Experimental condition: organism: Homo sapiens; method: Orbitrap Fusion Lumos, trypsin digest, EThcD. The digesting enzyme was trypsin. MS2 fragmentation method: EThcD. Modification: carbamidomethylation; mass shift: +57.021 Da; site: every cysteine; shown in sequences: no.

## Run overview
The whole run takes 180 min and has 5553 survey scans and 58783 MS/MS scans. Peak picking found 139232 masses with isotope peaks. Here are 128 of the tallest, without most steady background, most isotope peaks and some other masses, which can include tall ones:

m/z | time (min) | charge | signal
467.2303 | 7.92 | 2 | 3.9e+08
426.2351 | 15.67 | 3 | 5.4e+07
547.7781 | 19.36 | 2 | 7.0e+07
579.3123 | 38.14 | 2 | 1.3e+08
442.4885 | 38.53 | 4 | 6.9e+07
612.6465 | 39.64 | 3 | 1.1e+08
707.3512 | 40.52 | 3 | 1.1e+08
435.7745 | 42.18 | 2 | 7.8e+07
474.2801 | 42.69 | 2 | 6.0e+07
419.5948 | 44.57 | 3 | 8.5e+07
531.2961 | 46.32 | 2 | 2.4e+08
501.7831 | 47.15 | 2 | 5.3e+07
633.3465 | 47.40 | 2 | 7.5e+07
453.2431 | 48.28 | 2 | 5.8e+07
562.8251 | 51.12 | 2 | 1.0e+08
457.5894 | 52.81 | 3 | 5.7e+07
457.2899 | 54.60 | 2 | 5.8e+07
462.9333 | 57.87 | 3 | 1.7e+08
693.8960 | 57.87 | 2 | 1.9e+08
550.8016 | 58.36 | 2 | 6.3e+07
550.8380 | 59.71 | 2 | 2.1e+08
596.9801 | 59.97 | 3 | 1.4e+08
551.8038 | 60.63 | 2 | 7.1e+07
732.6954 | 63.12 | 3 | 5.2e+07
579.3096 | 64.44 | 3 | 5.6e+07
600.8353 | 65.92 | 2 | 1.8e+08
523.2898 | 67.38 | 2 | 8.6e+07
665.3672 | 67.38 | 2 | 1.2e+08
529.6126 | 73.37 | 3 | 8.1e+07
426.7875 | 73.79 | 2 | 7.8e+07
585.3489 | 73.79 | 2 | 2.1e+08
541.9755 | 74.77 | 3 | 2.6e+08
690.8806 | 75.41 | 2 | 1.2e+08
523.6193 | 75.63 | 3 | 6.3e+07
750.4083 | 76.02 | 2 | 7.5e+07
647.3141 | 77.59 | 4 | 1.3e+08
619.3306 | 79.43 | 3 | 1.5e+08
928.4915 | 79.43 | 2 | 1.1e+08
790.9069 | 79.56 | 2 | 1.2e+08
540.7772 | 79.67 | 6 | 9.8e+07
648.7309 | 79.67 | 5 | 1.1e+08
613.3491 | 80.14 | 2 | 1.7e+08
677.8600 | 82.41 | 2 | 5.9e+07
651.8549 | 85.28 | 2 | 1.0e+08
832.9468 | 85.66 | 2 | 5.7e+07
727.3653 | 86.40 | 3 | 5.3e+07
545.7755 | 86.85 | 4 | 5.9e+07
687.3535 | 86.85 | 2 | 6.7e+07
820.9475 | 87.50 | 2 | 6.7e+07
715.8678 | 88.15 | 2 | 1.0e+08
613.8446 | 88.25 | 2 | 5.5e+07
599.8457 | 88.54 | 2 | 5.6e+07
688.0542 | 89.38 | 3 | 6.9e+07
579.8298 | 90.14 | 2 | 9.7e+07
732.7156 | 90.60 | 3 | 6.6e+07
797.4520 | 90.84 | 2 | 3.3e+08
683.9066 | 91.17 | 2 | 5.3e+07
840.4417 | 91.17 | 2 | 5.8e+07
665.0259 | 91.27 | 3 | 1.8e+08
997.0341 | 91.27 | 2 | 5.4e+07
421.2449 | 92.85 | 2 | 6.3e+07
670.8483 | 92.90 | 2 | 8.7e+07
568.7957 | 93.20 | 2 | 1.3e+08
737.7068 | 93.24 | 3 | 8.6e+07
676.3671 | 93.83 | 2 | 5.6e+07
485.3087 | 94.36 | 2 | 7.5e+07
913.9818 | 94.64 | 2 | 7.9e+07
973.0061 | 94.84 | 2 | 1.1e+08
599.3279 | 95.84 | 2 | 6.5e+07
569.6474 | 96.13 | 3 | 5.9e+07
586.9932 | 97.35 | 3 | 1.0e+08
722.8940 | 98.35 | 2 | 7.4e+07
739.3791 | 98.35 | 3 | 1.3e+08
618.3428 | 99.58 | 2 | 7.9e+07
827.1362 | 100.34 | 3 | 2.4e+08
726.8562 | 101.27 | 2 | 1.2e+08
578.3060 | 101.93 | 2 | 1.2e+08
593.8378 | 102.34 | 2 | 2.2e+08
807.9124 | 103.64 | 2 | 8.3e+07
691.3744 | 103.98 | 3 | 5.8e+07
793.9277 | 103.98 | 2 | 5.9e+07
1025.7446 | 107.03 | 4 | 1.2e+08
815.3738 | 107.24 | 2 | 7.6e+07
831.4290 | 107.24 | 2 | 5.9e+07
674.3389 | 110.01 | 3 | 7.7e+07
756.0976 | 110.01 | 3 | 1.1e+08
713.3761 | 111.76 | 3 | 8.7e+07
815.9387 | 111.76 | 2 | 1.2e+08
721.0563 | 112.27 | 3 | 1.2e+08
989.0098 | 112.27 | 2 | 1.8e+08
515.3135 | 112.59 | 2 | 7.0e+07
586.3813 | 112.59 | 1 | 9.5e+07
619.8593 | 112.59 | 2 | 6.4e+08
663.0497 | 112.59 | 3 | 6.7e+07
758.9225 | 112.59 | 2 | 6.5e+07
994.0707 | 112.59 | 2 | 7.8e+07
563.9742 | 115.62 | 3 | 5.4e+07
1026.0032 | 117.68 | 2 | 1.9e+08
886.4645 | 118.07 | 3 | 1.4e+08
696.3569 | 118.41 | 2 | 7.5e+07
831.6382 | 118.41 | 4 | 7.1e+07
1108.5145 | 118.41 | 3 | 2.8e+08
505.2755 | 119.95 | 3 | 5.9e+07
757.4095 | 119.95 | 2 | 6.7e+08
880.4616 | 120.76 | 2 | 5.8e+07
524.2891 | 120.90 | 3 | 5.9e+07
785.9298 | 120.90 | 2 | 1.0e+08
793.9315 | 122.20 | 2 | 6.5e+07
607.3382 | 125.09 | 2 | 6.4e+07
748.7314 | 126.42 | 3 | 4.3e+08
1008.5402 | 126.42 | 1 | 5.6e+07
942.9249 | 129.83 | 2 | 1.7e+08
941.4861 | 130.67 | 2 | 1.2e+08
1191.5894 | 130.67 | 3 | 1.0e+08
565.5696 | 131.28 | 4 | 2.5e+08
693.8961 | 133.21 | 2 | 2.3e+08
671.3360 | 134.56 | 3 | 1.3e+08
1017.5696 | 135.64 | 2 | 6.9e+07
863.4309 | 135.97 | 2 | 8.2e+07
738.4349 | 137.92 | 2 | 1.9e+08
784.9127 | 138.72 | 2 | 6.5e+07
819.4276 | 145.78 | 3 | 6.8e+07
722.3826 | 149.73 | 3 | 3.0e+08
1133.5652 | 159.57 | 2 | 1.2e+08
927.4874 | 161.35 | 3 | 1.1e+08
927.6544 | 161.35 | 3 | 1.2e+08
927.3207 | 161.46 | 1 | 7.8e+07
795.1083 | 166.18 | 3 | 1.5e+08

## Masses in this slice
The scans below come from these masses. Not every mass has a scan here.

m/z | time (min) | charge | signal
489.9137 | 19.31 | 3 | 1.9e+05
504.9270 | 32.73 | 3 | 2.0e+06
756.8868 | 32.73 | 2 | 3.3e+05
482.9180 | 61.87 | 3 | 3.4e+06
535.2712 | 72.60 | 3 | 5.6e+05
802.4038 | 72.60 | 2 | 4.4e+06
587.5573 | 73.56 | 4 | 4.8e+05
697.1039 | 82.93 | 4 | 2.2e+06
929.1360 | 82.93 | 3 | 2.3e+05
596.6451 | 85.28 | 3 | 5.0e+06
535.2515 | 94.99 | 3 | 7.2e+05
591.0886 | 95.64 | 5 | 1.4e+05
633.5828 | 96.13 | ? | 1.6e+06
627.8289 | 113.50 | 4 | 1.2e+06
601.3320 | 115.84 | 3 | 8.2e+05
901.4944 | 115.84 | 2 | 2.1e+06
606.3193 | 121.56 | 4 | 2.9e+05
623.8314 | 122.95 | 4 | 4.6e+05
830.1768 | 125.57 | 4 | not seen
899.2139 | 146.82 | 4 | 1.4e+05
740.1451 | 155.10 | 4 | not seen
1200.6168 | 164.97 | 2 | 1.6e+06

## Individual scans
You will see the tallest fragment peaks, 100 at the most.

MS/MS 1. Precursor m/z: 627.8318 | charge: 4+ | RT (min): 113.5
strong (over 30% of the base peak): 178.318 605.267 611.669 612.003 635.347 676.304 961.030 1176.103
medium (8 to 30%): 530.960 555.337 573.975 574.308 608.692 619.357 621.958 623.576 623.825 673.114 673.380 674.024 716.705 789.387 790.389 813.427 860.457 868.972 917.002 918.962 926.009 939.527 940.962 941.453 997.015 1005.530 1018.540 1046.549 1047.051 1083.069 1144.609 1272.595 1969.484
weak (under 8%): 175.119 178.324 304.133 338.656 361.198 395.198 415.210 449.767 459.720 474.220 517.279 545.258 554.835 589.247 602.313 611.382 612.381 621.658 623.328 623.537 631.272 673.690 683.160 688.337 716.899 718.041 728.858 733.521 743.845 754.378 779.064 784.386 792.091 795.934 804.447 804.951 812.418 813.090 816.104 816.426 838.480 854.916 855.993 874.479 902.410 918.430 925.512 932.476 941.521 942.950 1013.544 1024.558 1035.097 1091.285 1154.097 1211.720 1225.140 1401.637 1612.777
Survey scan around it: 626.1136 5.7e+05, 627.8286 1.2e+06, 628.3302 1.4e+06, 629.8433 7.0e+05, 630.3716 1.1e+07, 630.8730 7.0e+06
Assigned peaks:
y1 +R 175.119
y2 +W 361.198
y4 +DE 605.267
y5 +A 676.304
y5^2 338.656
y6 +L 789.387
y6^2 395.198
y7 +E 918.430
y7^2 459.720
z3 +EWR 474.220
z4 +D 589.247
z7 +ELA 902.410
z10 +ELQ 1272.595
z11 +E 1401.637
z14^2 +PIP 854.916
z15^2 +K 918.962
z16^2 +R 997.015
z17^2 +V 1046.549
z19^2 +VP 1144.609
z20^3 +M[Oxidation] 812.418
b3 +GM[Oxidation]V 304.133
b14^2 795.934
b14^3 530.960
b15^2 +E 860.457
b15^3 573.975
b16^2 +L 917.002
b16^3 611.669
b17^3 +A 635.347
b18^3 +D 673.690
b19^3 +E 716.705
c5 517.279
c6 +R 673.380
c8^2 +KP 449.767
c10^2 +IP 554.835
c11^2 +E 619.357
c14^2 +ELQ 804.447
c15^2 +E 868.972
c16^2 +L 925.512
c17^2 +A 961.030
c18^2 +D 1018.540
c19^2 +E 1083.069
c20^2 +W 1176.103
z13+1 1612.777
precursor-18^4 623.328
precursor-17^4 623.576
c10^2 13C 555.337
b15^3 13C 574.308
b16^3 13C 612.003
precursor-17^4 13C 623.825
b18^3 13C 674.024
c14^2 13C 804.951
c16^2 13C 926.009
z17^2 13C 1047.051
Leading candidate: GM[Oxidation]VPVRKPIPEELQELADEWR [0.99]

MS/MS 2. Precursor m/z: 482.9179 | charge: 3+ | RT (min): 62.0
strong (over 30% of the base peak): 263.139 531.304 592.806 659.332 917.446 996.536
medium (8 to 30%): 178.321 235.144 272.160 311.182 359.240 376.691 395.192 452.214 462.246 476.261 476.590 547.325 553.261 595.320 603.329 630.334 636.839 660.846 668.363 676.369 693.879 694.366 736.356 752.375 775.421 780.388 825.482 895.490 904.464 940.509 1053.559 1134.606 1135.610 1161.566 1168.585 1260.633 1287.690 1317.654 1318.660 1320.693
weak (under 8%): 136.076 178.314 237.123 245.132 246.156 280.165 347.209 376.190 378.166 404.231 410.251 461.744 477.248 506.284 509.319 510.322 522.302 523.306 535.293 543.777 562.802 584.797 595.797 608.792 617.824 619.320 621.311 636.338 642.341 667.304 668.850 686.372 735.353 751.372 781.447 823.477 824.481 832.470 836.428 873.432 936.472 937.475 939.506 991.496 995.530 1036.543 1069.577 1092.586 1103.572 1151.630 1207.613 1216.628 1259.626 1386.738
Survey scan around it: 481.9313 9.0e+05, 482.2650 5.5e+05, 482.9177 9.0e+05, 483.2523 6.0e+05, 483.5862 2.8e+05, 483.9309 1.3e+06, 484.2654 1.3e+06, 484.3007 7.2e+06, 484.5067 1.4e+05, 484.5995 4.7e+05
Assigned peaks:
y5 547.325
y10 1069.577
y10^2 535.293
y11^2 +D 592.806
y12^2 +V 642.341
z5 531.304
z6 +H 668.363
z7 +I 781.447
z8 +N 895.490
z9 +T 996.536
z10 +G 1053.559
z11 +D 1168.585
z11^2 584.797
b2 +YV 263.139
b3 +D 378.166
c2 +YV 280.165
c3 +D 395.192
c4 +G 452.214
c5 +T 553.261
c6 +N 667.304
c7 +I 780.388
c8 +H 917.446
c10 +FP 1161.566
c11 +V 1260.633
c12 +G 1317.654
c12^2 659.332
y9-17 995.530
b2-18 245.132
c11-1 1259.626
a2 235.144
imm(Y) 136.076
c12 13C 1318.660
Leading candidate: YVDGTNIHFPVGK [0.99]

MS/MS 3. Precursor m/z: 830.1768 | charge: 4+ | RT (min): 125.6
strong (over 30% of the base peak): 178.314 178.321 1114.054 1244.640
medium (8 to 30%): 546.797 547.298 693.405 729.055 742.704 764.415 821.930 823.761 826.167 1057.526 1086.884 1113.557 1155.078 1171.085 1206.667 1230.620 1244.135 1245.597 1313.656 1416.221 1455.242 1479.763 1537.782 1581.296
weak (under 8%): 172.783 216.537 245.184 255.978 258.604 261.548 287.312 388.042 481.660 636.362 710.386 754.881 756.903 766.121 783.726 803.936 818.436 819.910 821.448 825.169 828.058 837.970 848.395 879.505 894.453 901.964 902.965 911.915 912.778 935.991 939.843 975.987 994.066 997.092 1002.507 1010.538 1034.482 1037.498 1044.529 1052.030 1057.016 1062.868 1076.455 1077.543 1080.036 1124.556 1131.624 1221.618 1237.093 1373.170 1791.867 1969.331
Assigned peaks:
y18^2 901.964
y21^2 +PYY 1113.557
y21^3 742.704
z15^2 764.415
z16^2 +D 821.930
z20^2 1057.016
z22^2 +VP 1155.078
z25^2 +SVM 1313.656
z28^2 +ILG 1455.242
z31^3 +HPS 1077.543
b11^2 546.797
c7 693.405
c9 +SV 879.505
c10 +M 1010.538
c12 +VP 1206.667
c17 1791.867
c20^2 +TPL 1052.030
c29^2 1479.763
b11^2 13C 547.298
z20^2 13C 1057.526
y21^2 13C 1114.054
Leading candidate: AHPSILGSVMVPYYGSDTPLSGVANVTVKDSR [0.90]

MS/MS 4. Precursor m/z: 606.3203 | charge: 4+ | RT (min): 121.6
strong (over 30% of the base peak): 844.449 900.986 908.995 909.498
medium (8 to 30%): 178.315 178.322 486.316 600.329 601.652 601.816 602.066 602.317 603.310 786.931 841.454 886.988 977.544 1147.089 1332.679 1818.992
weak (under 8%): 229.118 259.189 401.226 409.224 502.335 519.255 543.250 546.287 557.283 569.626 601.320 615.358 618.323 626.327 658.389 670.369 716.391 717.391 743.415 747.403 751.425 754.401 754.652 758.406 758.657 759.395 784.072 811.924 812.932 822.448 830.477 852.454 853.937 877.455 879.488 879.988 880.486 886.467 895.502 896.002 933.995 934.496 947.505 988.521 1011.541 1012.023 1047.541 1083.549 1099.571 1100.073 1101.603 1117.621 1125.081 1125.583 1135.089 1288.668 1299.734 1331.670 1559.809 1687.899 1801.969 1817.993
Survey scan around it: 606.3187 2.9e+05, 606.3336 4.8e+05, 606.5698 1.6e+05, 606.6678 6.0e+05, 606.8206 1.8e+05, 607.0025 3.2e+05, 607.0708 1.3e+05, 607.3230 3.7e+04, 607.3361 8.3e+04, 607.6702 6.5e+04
Assigned peaks:
y5 546.287
y6 +G 603.310
y7 +L 716.391
y8^2 +T 409.224
z4 401.226
z16^2 812.932
z17^2 +E 877.455
z18^2 +L 933.995
z21^2 +APY 1099.571
z22^2 +A 1135.089
b16^2 853.937
b16^3 569.626
b18^3 +LG 626.327
c5 557.283
c6 +L 670.369
c15^2 811.924
c18^2 +TLG 947.505
c19^2 +E 1012.023
c20^2 +A 1047.541
c22^2 +AQ 1147.089
precursor-18^4 601.816
precursor-17^4 602.066
precursor-17^4 13C 602.317
z18^2 13C 934.496
z21^2 13C 1100.073
Leading candidate: HAAPYLEQLHAFVGATLGEAAQK [0.99]

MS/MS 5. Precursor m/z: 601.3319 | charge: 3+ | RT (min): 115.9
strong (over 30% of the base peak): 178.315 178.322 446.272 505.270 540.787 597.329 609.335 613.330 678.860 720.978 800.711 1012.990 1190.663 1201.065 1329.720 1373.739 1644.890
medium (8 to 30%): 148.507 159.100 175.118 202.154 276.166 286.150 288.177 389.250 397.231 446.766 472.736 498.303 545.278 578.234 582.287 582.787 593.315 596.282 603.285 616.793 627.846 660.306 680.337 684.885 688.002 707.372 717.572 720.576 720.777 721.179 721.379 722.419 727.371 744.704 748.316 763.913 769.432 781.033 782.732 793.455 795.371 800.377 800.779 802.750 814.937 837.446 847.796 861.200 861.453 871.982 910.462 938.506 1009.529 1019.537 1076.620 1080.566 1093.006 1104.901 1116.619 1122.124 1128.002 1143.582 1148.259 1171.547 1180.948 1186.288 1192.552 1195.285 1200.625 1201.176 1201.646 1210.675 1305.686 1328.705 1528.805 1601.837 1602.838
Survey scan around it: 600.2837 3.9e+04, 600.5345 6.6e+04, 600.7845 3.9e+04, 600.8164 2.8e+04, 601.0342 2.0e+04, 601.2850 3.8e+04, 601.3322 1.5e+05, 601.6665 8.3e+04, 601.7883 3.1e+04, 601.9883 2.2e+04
Assigned peaks:
y1 +R 175.118
y2 +T 276.166
y3 +I 389.250
y4 +G 446.272
y5 +Y 609.335
y6 +L 722.419
y7 +A 793.455
y7^2 397.231
y8^2 +V 446.766
z1 +R 159.100
z5 593.315
z10 1076.620
z11 +N 1190.663
z12 +D 1305.686
z15 +APQ 1601.837
b9 910.462
b10 +V 1009.529
b11 +A 1080.566
c2 +LA 202.154
c5 +APQ 498.303
c6 +D 613.330
c7 +N 727.371
c12 1210.675
c13 +Y 1373.739
c16 +GIT 1644.890
y14-18 1528.805
z15+1 1602.838
Leading candidate: LAAPQDNSLVALYGITR [0.99]

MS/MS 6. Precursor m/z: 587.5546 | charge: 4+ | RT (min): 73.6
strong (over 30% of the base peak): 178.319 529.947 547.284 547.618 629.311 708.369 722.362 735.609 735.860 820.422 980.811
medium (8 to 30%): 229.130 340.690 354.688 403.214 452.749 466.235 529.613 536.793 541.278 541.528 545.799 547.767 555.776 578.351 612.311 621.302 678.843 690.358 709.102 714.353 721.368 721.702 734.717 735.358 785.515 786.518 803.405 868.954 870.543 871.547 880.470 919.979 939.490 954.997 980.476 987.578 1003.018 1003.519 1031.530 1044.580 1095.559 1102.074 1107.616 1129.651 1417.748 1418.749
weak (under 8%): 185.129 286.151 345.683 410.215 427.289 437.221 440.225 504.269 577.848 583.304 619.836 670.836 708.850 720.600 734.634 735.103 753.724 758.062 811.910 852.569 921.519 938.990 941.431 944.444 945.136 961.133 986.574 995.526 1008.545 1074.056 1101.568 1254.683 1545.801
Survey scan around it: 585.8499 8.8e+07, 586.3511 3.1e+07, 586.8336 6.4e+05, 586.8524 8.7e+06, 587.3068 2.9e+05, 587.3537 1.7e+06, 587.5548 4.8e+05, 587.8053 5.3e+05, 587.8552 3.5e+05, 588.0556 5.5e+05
Assigned peaks:
y7^2 410.215
y9^2 +YQ 555.776
y10^2 +F 629.311
y11^2 +V 678.843
y12^2 +S 722.362
y14^2 +PV 820.422
y14^3 547.284
z7 803.405
z8^2 +Q 466.235
z9^2 +Y 547.767
z10^2 +F 621.302
z11^2 +V 670.836
z12^2 +S 714.353
z15^2 +IPV 868.954
z17^2 +AT 954.997
z20^2 +HGV 1101.568
z20^3 734.717
b7 708.369
b7^2 354.688
b8^2 +P 403.214
b9^2 +V 452.749
b11^2 +SV 545.799
c4 440.225
c6 +AT 612.311
c9 +IPV 921.519
c10 +S 1008.545
c11 +V 1107.616
c12 +F 1254.683
c13 +Y 1417.748
c14 +Q 1545.801
c17^2 +HPP 938.990
c18^2 +Q 1003.018
c19^2 +G 1031.530
c20^2 +Q 1095.559
y2-17 286.151
y14-17^2 811.910
b7-18 690.358
b7-18^2 345.683
b11-18^2 536.793
precursor-17^4 583.304
y14^3 13C 547.618
c17^2 13C 939.490
c18^2 13C 1003.519
z20^2 13C 1102.074
c13 13C 1418.749
Leading candidate: EHGVATIPVSVFYQHPPQGQR [0.98]

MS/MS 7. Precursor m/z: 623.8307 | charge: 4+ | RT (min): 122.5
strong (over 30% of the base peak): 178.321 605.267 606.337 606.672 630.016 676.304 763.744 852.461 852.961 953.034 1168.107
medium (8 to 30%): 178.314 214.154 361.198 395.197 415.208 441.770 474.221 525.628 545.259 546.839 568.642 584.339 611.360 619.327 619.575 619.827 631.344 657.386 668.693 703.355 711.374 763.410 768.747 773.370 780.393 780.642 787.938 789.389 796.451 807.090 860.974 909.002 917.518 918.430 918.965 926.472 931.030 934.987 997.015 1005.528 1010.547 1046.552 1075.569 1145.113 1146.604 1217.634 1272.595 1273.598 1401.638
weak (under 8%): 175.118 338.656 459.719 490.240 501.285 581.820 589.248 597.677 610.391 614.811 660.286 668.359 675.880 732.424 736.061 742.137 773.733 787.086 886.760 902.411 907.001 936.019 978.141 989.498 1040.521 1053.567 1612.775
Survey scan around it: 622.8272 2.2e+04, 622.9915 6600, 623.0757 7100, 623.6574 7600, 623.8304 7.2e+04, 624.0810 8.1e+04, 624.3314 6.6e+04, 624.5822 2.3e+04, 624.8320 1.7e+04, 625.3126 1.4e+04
Against scan 1, this peptide measures about 16.00 Da lighter. Shared peaks include scan 1's z3, z4, z7, z10, z11, z15^2, z16^2 and z17^2. Moved by the same mass, divided by the ion's charge: scan 1's b14^2 to 787.938, b14^3 to 525.628, b15^2 to 852.461, b15^3 to 568.642, b16^2 to 909.002.
Assigned peaks:
y1 +R 175.118
y2 +W 361.198
y3 +E 490.240
y4 +D 605.267
y5 +A 676.304
y5^2 338.656
y6 +L 789.389
y6^2 395.197
y7 +E 918.430
y7^2 459.719
y19^3 768.747
z3 +EWR 474.221
z4 +D 589.248
z5 +A 660.286
z6 +L 773.370
z7 +E 902.411
z10 +ELQ 1272.595
z11 +E 1401.638
z15^2 918.965
z16^2 +R 997.015
z17^2 +V 1046.552
z19^3 +VP 763.410
z20^3 +M 807.090
b14^2 787.938
b14^3 525.628
b15^2 +E 852.461
b15^3 568.642
b16^2 +L 909.002
b16^3 606.337
b17^3 +A 630.016
b18^3 +D 668.359
b19^3 +E 711.374
c5 501.285
c6 +R 657.386
c8^2 +KP 441.770
c10^2 +IP 546.839
c11^2 +E 611.360
c12^2 +E 675.880
c13^2 +L 732.424
c14^2 +Q 796.451
c15^2 +E 860.974
c16^2 +L 917.518
c17^2 +A 953.034
c18^2 +D 1010.547
c20^2 +EW 1168.107
z10+1 1273.598
z13+1 1612.775
precursor-18^4 619.327
precursor-17^4 619.575
b16^3 13C 606.672
precursor-17^4 13C 619.827
b18^3 13C 668.693
z19^3 13C 763.744
b15^2 13C 852.961
Leading candidate: GMVPVRKPIPEELQELADEWR [0.99]

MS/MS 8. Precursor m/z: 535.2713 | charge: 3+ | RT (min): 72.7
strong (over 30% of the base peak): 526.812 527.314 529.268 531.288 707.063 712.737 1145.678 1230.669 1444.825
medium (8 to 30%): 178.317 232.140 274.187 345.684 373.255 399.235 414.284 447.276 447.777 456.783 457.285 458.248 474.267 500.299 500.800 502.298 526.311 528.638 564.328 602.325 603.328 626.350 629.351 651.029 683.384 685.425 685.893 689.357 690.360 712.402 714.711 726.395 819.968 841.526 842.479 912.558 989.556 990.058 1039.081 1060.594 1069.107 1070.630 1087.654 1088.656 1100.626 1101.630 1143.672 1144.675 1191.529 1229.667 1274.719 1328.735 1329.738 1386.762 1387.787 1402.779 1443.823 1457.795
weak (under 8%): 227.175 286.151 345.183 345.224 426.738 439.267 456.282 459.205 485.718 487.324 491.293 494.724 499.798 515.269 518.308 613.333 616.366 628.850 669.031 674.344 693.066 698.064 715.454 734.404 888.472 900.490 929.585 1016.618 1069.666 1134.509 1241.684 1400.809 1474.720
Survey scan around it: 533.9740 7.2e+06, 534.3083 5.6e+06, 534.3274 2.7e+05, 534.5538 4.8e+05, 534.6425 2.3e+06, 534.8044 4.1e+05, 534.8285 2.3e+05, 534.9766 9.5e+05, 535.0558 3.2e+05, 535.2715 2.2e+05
Assigned peaks:
y5 487.324
y6 +E 616.366
z4 414.284
z9 900.490
z10^2 +E 515.269
c10 1134.509
c11 +G 1191.529
c14 +VLA 1474.720
precursor-18^3 529.268
Leading candidate: EQLMGEQTAEGVLAK [0.90]

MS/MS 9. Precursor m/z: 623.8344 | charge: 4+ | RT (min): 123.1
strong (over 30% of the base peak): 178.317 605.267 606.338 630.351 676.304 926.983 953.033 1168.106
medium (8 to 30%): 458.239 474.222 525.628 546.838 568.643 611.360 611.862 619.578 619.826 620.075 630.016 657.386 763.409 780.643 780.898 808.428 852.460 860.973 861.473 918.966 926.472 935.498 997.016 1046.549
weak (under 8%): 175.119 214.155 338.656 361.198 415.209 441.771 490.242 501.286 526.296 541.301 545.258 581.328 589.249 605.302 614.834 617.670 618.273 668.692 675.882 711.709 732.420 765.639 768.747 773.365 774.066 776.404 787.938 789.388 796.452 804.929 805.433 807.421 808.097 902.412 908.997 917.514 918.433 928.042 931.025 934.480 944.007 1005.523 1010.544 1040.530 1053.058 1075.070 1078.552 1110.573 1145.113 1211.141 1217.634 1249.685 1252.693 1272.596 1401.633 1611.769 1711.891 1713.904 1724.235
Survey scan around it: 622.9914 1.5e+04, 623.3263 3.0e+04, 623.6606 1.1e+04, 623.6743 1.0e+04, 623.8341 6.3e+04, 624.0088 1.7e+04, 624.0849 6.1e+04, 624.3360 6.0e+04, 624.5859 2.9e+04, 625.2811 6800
The same precursor as scan 7. The peaks in common include that scan's z6, z7, z10, z11, z15^2, z16^2, z17^2 and z19^3.
Assigned peaks:
y1 +R 175.119
y2 +W 361.198
y3 +E 490.242
y4 +D 605.267
y5 +A 676.304
y5^2 338.656
y6 +L 789.388
y7 +E 918.433
y15^2 926.983
y19^3 768.747
z3 +EWR 474.222
z4 +D 589.249
z6 +LA 773.365
z7 +E 902.412
z10 +ELQ 1272.596
z11 +E 1401.633
z13 +IP 1611.769
z15^2 +KP 918.966
z16^2 +R 997.016
z17^2 +V 1046.549
z19^3 +VP 763.409
b14^2 787.938
b14^3 525.628
b15^2 +E 852.460
b15^3 568.643
b16^2 +L 908.997
b16^3 606.338
b17^3 +A 630.016
c5 501.286
c6 +R 657.386
c8^2 +KP 441.771
c10^2 +IP 546.838
c11^2 +E 611.360
c12^2 +E 675.882
c13^2 +L 732.420
c14^2 +Q 796.452
c15^2 +E 860.973
c16^2 +L 917.514
c17^2 +A 953.033
c18^2 +D 1010.544
c19^2 +E 1075.070
c20^2 +W 1168.106
precursor-17^4 619.578
c11^2 13C 611.862
precursor-17^4 13C 619.826
precursor-17^4 13C2 620.075
b17^3 13C 630.351
c15^2 13C 861.473
Leading candidate: GMVPVRKPIPEELQELADEWR [0.90]

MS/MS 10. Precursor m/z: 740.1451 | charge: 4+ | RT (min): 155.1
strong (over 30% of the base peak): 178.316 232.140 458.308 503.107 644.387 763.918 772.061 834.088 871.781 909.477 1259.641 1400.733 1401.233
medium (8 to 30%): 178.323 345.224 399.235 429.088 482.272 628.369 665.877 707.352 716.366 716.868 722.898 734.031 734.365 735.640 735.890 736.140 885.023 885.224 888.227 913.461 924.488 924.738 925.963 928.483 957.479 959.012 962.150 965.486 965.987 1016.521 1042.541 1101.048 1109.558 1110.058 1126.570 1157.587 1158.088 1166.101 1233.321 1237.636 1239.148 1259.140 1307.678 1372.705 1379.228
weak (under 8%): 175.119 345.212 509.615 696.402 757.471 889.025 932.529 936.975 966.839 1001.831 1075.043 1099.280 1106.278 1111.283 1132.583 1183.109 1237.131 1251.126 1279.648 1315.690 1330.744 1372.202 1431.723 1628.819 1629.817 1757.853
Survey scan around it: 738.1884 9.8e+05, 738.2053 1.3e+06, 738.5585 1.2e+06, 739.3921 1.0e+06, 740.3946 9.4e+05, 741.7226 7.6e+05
Assigned peaks:
y1 +R 175.119
y2 +G 232.140
y3 +L 345.224
y4 +L 458.308
y5 +W 644.387
y6 +L 757.471
y12 1431.723
y12^2 716.366
y16^2 936.975
y17^2 +G 965.486
y23^2 1315.690
z5 628.369
z9 1042.541
z14 1628.819
z15 +E 1757.853
z17^2 +GV 957.479
z22^2 1239.148
z23^2 +H 1307.678
b14^2 763.918
b14^3 509.615
b20^2 1101.048
b20^3 734.365
b21^2 +L 1157.587
b21^3 772.061
b22^3 +W 834.088
b23^3 +L 871.781
b24^3 +L 909.477
b25^3 +G 928.483
c3 +VVE 345.212
c4 +H 482.272
c6 +LT 696.402
c8 +HV 932.529
c12 1330.744
c12^2 665.877
c13^2 +N 722.898
c17^2 959.012
c18^2 +D 1016.521
c20^2 +DA 1109.558
c21^2 +L 1166.101
c22^2 +W 1259.140
c25^2 +LLG 1400.733
z14+1 1629.817
precursor-18^4 735.640
precursor-17^4 735.890
y12^2 13C 716.868
precursor-17^4 13C 736.140
y17^2 13C 965.987
c20^2 13C 1110.058
b21^2 13C 1158.088
c22^2 13C 1259.641
c25^2 13C 1401.233
Leading candidate: VVEHLTHVLGVENVPFEDDALWLLGR [0.99]

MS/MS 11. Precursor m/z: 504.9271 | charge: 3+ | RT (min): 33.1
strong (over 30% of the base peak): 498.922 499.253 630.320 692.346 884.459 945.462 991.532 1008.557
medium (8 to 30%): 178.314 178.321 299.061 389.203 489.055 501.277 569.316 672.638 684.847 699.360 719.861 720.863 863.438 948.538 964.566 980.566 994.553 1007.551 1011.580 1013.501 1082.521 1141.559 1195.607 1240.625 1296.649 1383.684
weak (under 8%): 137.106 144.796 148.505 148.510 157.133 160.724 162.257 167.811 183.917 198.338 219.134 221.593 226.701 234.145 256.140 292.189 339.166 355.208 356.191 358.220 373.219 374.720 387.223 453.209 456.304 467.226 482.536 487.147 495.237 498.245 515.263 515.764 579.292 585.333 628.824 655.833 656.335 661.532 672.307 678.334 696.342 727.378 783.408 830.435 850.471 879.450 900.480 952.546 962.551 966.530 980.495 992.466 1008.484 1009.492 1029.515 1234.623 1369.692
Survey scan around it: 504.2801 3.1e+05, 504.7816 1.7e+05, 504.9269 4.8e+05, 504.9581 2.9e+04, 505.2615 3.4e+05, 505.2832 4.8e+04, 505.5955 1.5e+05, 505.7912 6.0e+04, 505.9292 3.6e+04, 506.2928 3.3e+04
Assigned peaks:
y2 +SK 234.145
y5 +HLT 585.333
y8 +TVD 900.480
y9 +E 1029.515
y9^2 515.263
y10^2 +Q 579.292
y11^2 +V 628.824
z5 569.316
z7 +VD 783.408
z8 +T 884.459
z9 +E 1013.501
z10 +Q 1141.559
z11 +V 1240.625
z12^2 +Q 684.847
b3 +QQV 356.191
c3 +QQV 373.219
c4 +Q 501.277
c5 +E 630.320
c7 +TV 830.435
c8 +D 945.462
c9 +H 1082.521
c10 +L 1195.607
c11 +T 1296.649
c12 +S 1383.684
c12^2 692.346
z2+1 219.134
z12+1 1369.692
b3-17 339.166
b4-17 467.226
precursor-18^3 498.922
precursor-17^3 499.253
internal TVDH 453.209
y9^2 13C 515.764
Leading candidate: QQVQETVDHLTSK [0.99]

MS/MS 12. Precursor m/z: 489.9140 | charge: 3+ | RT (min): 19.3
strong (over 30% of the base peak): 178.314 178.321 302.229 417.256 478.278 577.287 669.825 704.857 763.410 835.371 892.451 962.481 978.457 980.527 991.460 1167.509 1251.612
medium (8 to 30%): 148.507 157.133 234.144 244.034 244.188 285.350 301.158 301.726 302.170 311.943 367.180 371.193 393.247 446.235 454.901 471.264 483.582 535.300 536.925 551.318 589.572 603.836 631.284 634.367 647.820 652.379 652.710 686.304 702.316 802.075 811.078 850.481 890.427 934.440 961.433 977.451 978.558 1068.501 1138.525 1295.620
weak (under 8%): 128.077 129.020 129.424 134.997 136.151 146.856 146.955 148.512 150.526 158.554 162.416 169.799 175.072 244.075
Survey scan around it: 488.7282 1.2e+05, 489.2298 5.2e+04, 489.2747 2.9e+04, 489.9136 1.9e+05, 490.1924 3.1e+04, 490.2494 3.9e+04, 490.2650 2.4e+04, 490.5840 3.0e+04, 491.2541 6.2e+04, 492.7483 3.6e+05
Assigned peaks:
y2 +SK 234.144
y5 +GFI 551.318
y9 1068.501
z4 478.278
z5 +G 535.300
z6 +V 634.367
z7 +E 763.410
z8 +E 892.451
z10 +DC 1167.509
c2 +RK 302.229
c3 +D 417.256
c4 +C 577.287
c6 +EE 835.371
c7 +V 934.440
c8 +G 991.460
c9 +F 1138.525
c10 +I 1251.612
c11^2 +S 669.825
Leading candidate: RKDCEEVGFISK [0.50] or RKDCEEVGFLSK [0.50]
Mass alone cannot separate the I and L versions.

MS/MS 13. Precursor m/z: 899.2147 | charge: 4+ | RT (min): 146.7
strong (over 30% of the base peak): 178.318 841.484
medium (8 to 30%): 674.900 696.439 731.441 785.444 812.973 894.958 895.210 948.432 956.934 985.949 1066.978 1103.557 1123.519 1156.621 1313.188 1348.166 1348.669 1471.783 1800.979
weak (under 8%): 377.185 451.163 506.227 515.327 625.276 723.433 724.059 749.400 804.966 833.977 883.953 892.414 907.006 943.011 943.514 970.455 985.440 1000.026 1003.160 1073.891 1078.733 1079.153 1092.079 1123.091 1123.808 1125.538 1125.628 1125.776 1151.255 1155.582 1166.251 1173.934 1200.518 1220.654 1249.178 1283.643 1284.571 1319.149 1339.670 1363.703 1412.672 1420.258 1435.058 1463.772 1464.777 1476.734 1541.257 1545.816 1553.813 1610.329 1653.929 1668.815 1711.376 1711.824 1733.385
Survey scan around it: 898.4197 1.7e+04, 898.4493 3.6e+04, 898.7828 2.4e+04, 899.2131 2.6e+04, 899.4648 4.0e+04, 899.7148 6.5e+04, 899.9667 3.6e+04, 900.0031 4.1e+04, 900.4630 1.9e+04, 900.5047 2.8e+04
Assigned peaks:
y12^2 674.900
y13^2 +I 731.441
y14^2 +Y 812.973
y15^2 +G 841.484
y16^2 +M 907.006
y27^2 1471.783
z13^2 723.433
z14^2 +Y 804.966
z18^2 1000.026
z20^2 +IA 1092.079
z24^2 1313.188
z25^2 +T 1363.703
z26^2 +L 1420.258
z27^2 +S 1463.772
b17^2 956.934
b18^2 +G 985.440
b19^2 +Y 1066.978
b20^2 +I 1123.519
c3 +EMV 377.185
c4 +E 506.227
c8 970.455
c12 1412.672
c15 +IAD 1711.824
c27^2 1476.734
c28^2 +E 1541.257
z4+1 515.327
b17-17^2 948.432
precursor-17^4 894.958
precursor-17^4 13C 895.210
b18^2 13C 985.949
Leading candidate: EMVEYSLTKGQEIADSMGYIPLPPSVVEQVRK [0.95] or EMVEYSLTEGQKIADSMGYIPLPPSVVEQVRK [0.05]
More than one sequence is compatible with the scan.

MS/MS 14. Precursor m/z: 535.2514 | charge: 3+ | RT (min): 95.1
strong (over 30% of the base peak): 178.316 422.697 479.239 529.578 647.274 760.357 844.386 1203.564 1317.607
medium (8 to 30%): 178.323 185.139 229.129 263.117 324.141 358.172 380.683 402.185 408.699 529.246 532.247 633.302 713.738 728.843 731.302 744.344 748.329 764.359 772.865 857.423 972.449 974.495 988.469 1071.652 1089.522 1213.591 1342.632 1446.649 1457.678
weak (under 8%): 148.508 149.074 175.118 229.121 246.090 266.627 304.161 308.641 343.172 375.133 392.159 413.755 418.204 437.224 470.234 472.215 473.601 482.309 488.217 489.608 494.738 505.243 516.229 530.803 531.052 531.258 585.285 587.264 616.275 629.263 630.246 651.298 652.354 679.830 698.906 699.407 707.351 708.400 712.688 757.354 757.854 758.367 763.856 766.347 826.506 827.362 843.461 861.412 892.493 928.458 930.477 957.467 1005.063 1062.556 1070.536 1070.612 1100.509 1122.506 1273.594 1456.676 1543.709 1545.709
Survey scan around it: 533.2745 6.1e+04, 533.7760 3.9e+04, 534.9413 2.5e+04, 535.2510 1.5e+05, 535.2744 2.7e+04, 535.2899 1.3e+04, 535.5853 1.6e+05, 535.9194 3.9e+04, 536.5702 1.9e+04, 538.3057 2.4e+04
Assigned peaks:
y1 +R 175.118
y2 +E 304.161
y3 +N 418.204
y4 +N 532.247
y4^2 266.627
y5 +D 647.274
y5^2 324.141
y6 +L 760.357
y6^2 380.683
y7^2 +L 437.224
y8 +D 988.469
y8^2 494.738
y11^2 +ELQ 679.830
z3 +NER 402.185
z4 +N 516.229
z6 +LD 744.344
z7 +L 857.423
z8 +D 972.449
z9 +Q 1100.509
z10 +L 1213.591
z11 +E 1342.632
z12 +N 1456.676
z12^2 728.843
b2 +MN 246.090
b3 +E 375.133
b4 +L 488.217
b5 +Q 616.275
b6 +D 731.302
b7 +L 844.386
b8 +L 957.467
c1 +M 149.074
c2 +N 263.117
c3 +E 392.159
c4 +L 505.243
c5 +Q 633.302
c6 +D 748.329
c7 +L 861.412
c8 +L 974.495
c9 +D 1089.522
c10 +N 1203.564
c11 +N 1317.607
c12 +E 1446.649
y5-18 629.263
y5-17 630.246
z12+1 1457.678
b7-17 827.362
precursor-18^3 529.246
precursor-17^3 529.578
Leading candidate: MNELQDLLDNNER [0.75] or MNELQDLIDNNER [0.25]
Mass alone cannot separate the I and L versions.

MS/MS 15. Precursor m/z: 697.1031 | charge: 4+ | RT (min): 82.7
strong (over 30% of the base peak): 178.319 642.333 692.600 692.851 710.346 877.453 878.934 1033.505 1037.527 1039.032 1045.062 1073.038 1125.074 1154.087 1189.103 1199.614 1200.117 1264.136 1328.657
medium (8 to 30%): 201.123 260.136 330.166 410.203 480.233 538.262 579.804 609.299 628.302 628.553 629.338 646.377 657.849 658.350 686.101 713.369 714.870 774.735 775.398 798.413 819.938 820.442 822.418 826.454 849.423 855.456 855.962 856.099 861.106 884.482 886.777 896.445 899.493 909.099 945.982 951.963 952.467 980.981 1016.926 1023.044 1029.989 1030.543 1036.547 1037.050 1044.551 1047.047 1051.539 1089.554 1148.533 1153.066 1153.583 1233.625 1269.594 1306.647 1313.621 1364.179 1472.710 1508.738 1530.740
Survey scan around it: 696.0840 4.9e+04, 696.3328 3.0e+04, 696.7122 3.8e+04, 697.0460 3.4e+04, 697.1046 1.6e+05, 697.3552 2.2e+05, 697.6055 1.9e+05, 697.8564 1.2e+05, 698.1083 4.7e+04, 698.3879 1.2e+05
Assigned peaks:
y5 658.350
y8 +GLA 899.493
y19^2 1047.047
y22^3 +GAT 774.735
y23^3 +A 798.413
y25^3 +TS 861.106
z2 +EK 260.136
z5 +RPE 642.333
z6 +A 713.369
z7 +L 826.454
z9 +FG 1030.543
z10^2 +Q 579.804
z11^2 +V 629.338
z12^2 +G 657.849
z13^2 +N 714.870
z15^2 +LP 819.938
z16^2 +D 877.453
z17^2 +H 945.982
z19^2 +SV 1039.032
z20^2 +T 1089.554
z21^2 +A 1125.074
z22^2 +G 1153.583
z23^2 +A 1189.103
c4 410.203
c6 +AG 538.262
c7 +A 609.299
c8 +T 710.346
c10 +SV 896.445
c11 +H 1033.505
c12 +D 1148.533
c15 +LPN 1472.710
c18^2 +GVQ 878.934
c19^2 +F 952.467
c20^2 +G 980.981
c21^2 +L 1037.527
c22^2 +A 1073.038
c24^2 +RP 1199.614
c25^2 +E 1264.136
c26^2 +E 1328.657
z8+1 884.482
c5-1 480.233
precursor-18^4 692.600
precursor-17^4 692.851
z15^2 13C 820.442
z22^2 13C 1154.087
c24^2 13C 1200.117
Leading candidate: FGTSAGATSVHDLPNGVQFGLARPEEK [0.99]

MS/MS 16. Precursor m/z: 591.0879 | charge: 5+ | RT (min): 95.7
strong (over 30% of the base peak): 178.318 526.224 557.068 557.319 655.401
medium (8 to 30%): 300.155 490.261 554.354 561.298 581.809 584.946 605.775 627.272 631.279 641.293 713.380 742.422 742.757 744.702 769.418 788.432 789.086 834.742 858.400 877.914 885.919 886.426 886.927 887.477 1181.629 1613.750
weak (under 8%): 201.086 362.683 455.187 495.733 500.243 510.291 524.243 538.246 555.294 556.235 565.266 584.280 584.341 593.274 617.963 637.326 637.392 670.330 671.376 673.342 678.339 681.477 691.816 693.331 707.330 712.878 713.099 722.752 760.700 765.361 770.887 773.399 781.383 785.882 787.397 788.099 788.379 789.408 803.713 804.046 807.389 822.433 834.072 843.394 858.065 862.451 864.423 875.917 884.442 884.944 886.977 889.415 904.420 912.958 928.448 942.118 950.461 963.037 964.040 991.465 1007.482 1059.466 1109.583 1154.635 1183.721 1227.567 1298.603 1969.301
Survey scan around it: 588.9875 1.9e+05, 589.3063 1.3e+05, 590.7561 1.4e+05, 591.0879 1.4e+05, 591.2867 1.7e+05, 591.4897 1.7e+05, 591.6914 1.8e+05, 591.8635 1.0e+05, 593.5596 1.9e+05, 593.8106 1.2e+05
Assigned peaks:
y10^2 678.339
y11^3 +I 490.261
y18^3 744.702
z5 673.342
z10^2 670.330
z14^2 884.442
z15^2 +G 912.958
z20^3 834.072
c8^2 500.243
c10^2 +EG 593.274
c12^2 +DI 707.330
c14^2 +SI 807.389
c15^2 +H 875.917
c15^3 584.280
c16^3 +T 617.963
c19^3 +EWI 760.700
c20^3 +E 803.713
c21^3 +Y 858.065
b15-18^2 858.400
c20^3 13C 804.046
z14^2 13C 884.944
Leading candidate: SHPNFHYVEGDISIHTEWIEYHIK [0.90]

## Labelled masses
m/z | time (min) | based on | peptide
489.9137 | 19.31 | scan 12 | RKDCEEVGFISK (I or L uncertain)
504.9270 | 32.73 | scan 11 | QQVQETVDHLTSK
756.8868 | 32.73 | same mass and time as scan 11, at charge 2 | QQVQETVDHLTSK
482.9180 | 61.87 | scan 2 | YVDGTNIHFPVGK
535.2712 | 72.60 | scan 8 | EQLMGEQTAEGVLAK
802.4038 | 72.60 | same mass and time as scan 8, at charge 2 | EQLMGEQTAEGVLAK
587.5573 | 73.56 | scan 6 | EHGVATIPVSVFYQHPPQGQR
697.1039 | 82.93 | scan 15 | FGTSAGATSVHDLPNGVQFGLARPEEK
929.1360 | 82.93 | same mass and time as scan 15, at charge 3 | FGTSAGATSVHDLPNGVQFGLARPEEK
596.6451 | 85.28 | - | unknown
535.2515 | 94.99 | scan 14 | MNELQDLLDNNER (I or L uncertain)
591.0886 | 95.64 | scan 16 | SHPNFHYVEGDISIHTEWIEYHIK
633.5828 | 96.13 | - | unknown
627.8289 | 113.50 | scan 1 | GM[Oxidation]VPVRKPIPEELQELADEWR
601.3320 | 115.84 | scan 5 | LAAPQDNSLVALYGITR
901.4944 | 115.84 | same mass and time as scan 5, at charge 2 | LAAPQDNSLVALYGITR
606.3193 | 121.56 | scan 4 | HAAPYLEQLHAFVGATLGEAAQK
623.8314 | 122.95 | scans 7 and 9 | GMVPVRKPIPEELQELADEWR
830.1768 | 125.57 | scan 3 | AHPSILGSVMVPYYGSDTPLSGVANVTVKDSR
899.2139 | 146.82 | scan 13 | EMVEYSLTKGQEIADSMGYIPLPPSVVEQVRK
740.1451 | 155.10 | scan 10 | VVEHLTHVLGVENVPFEDDALWLLGR
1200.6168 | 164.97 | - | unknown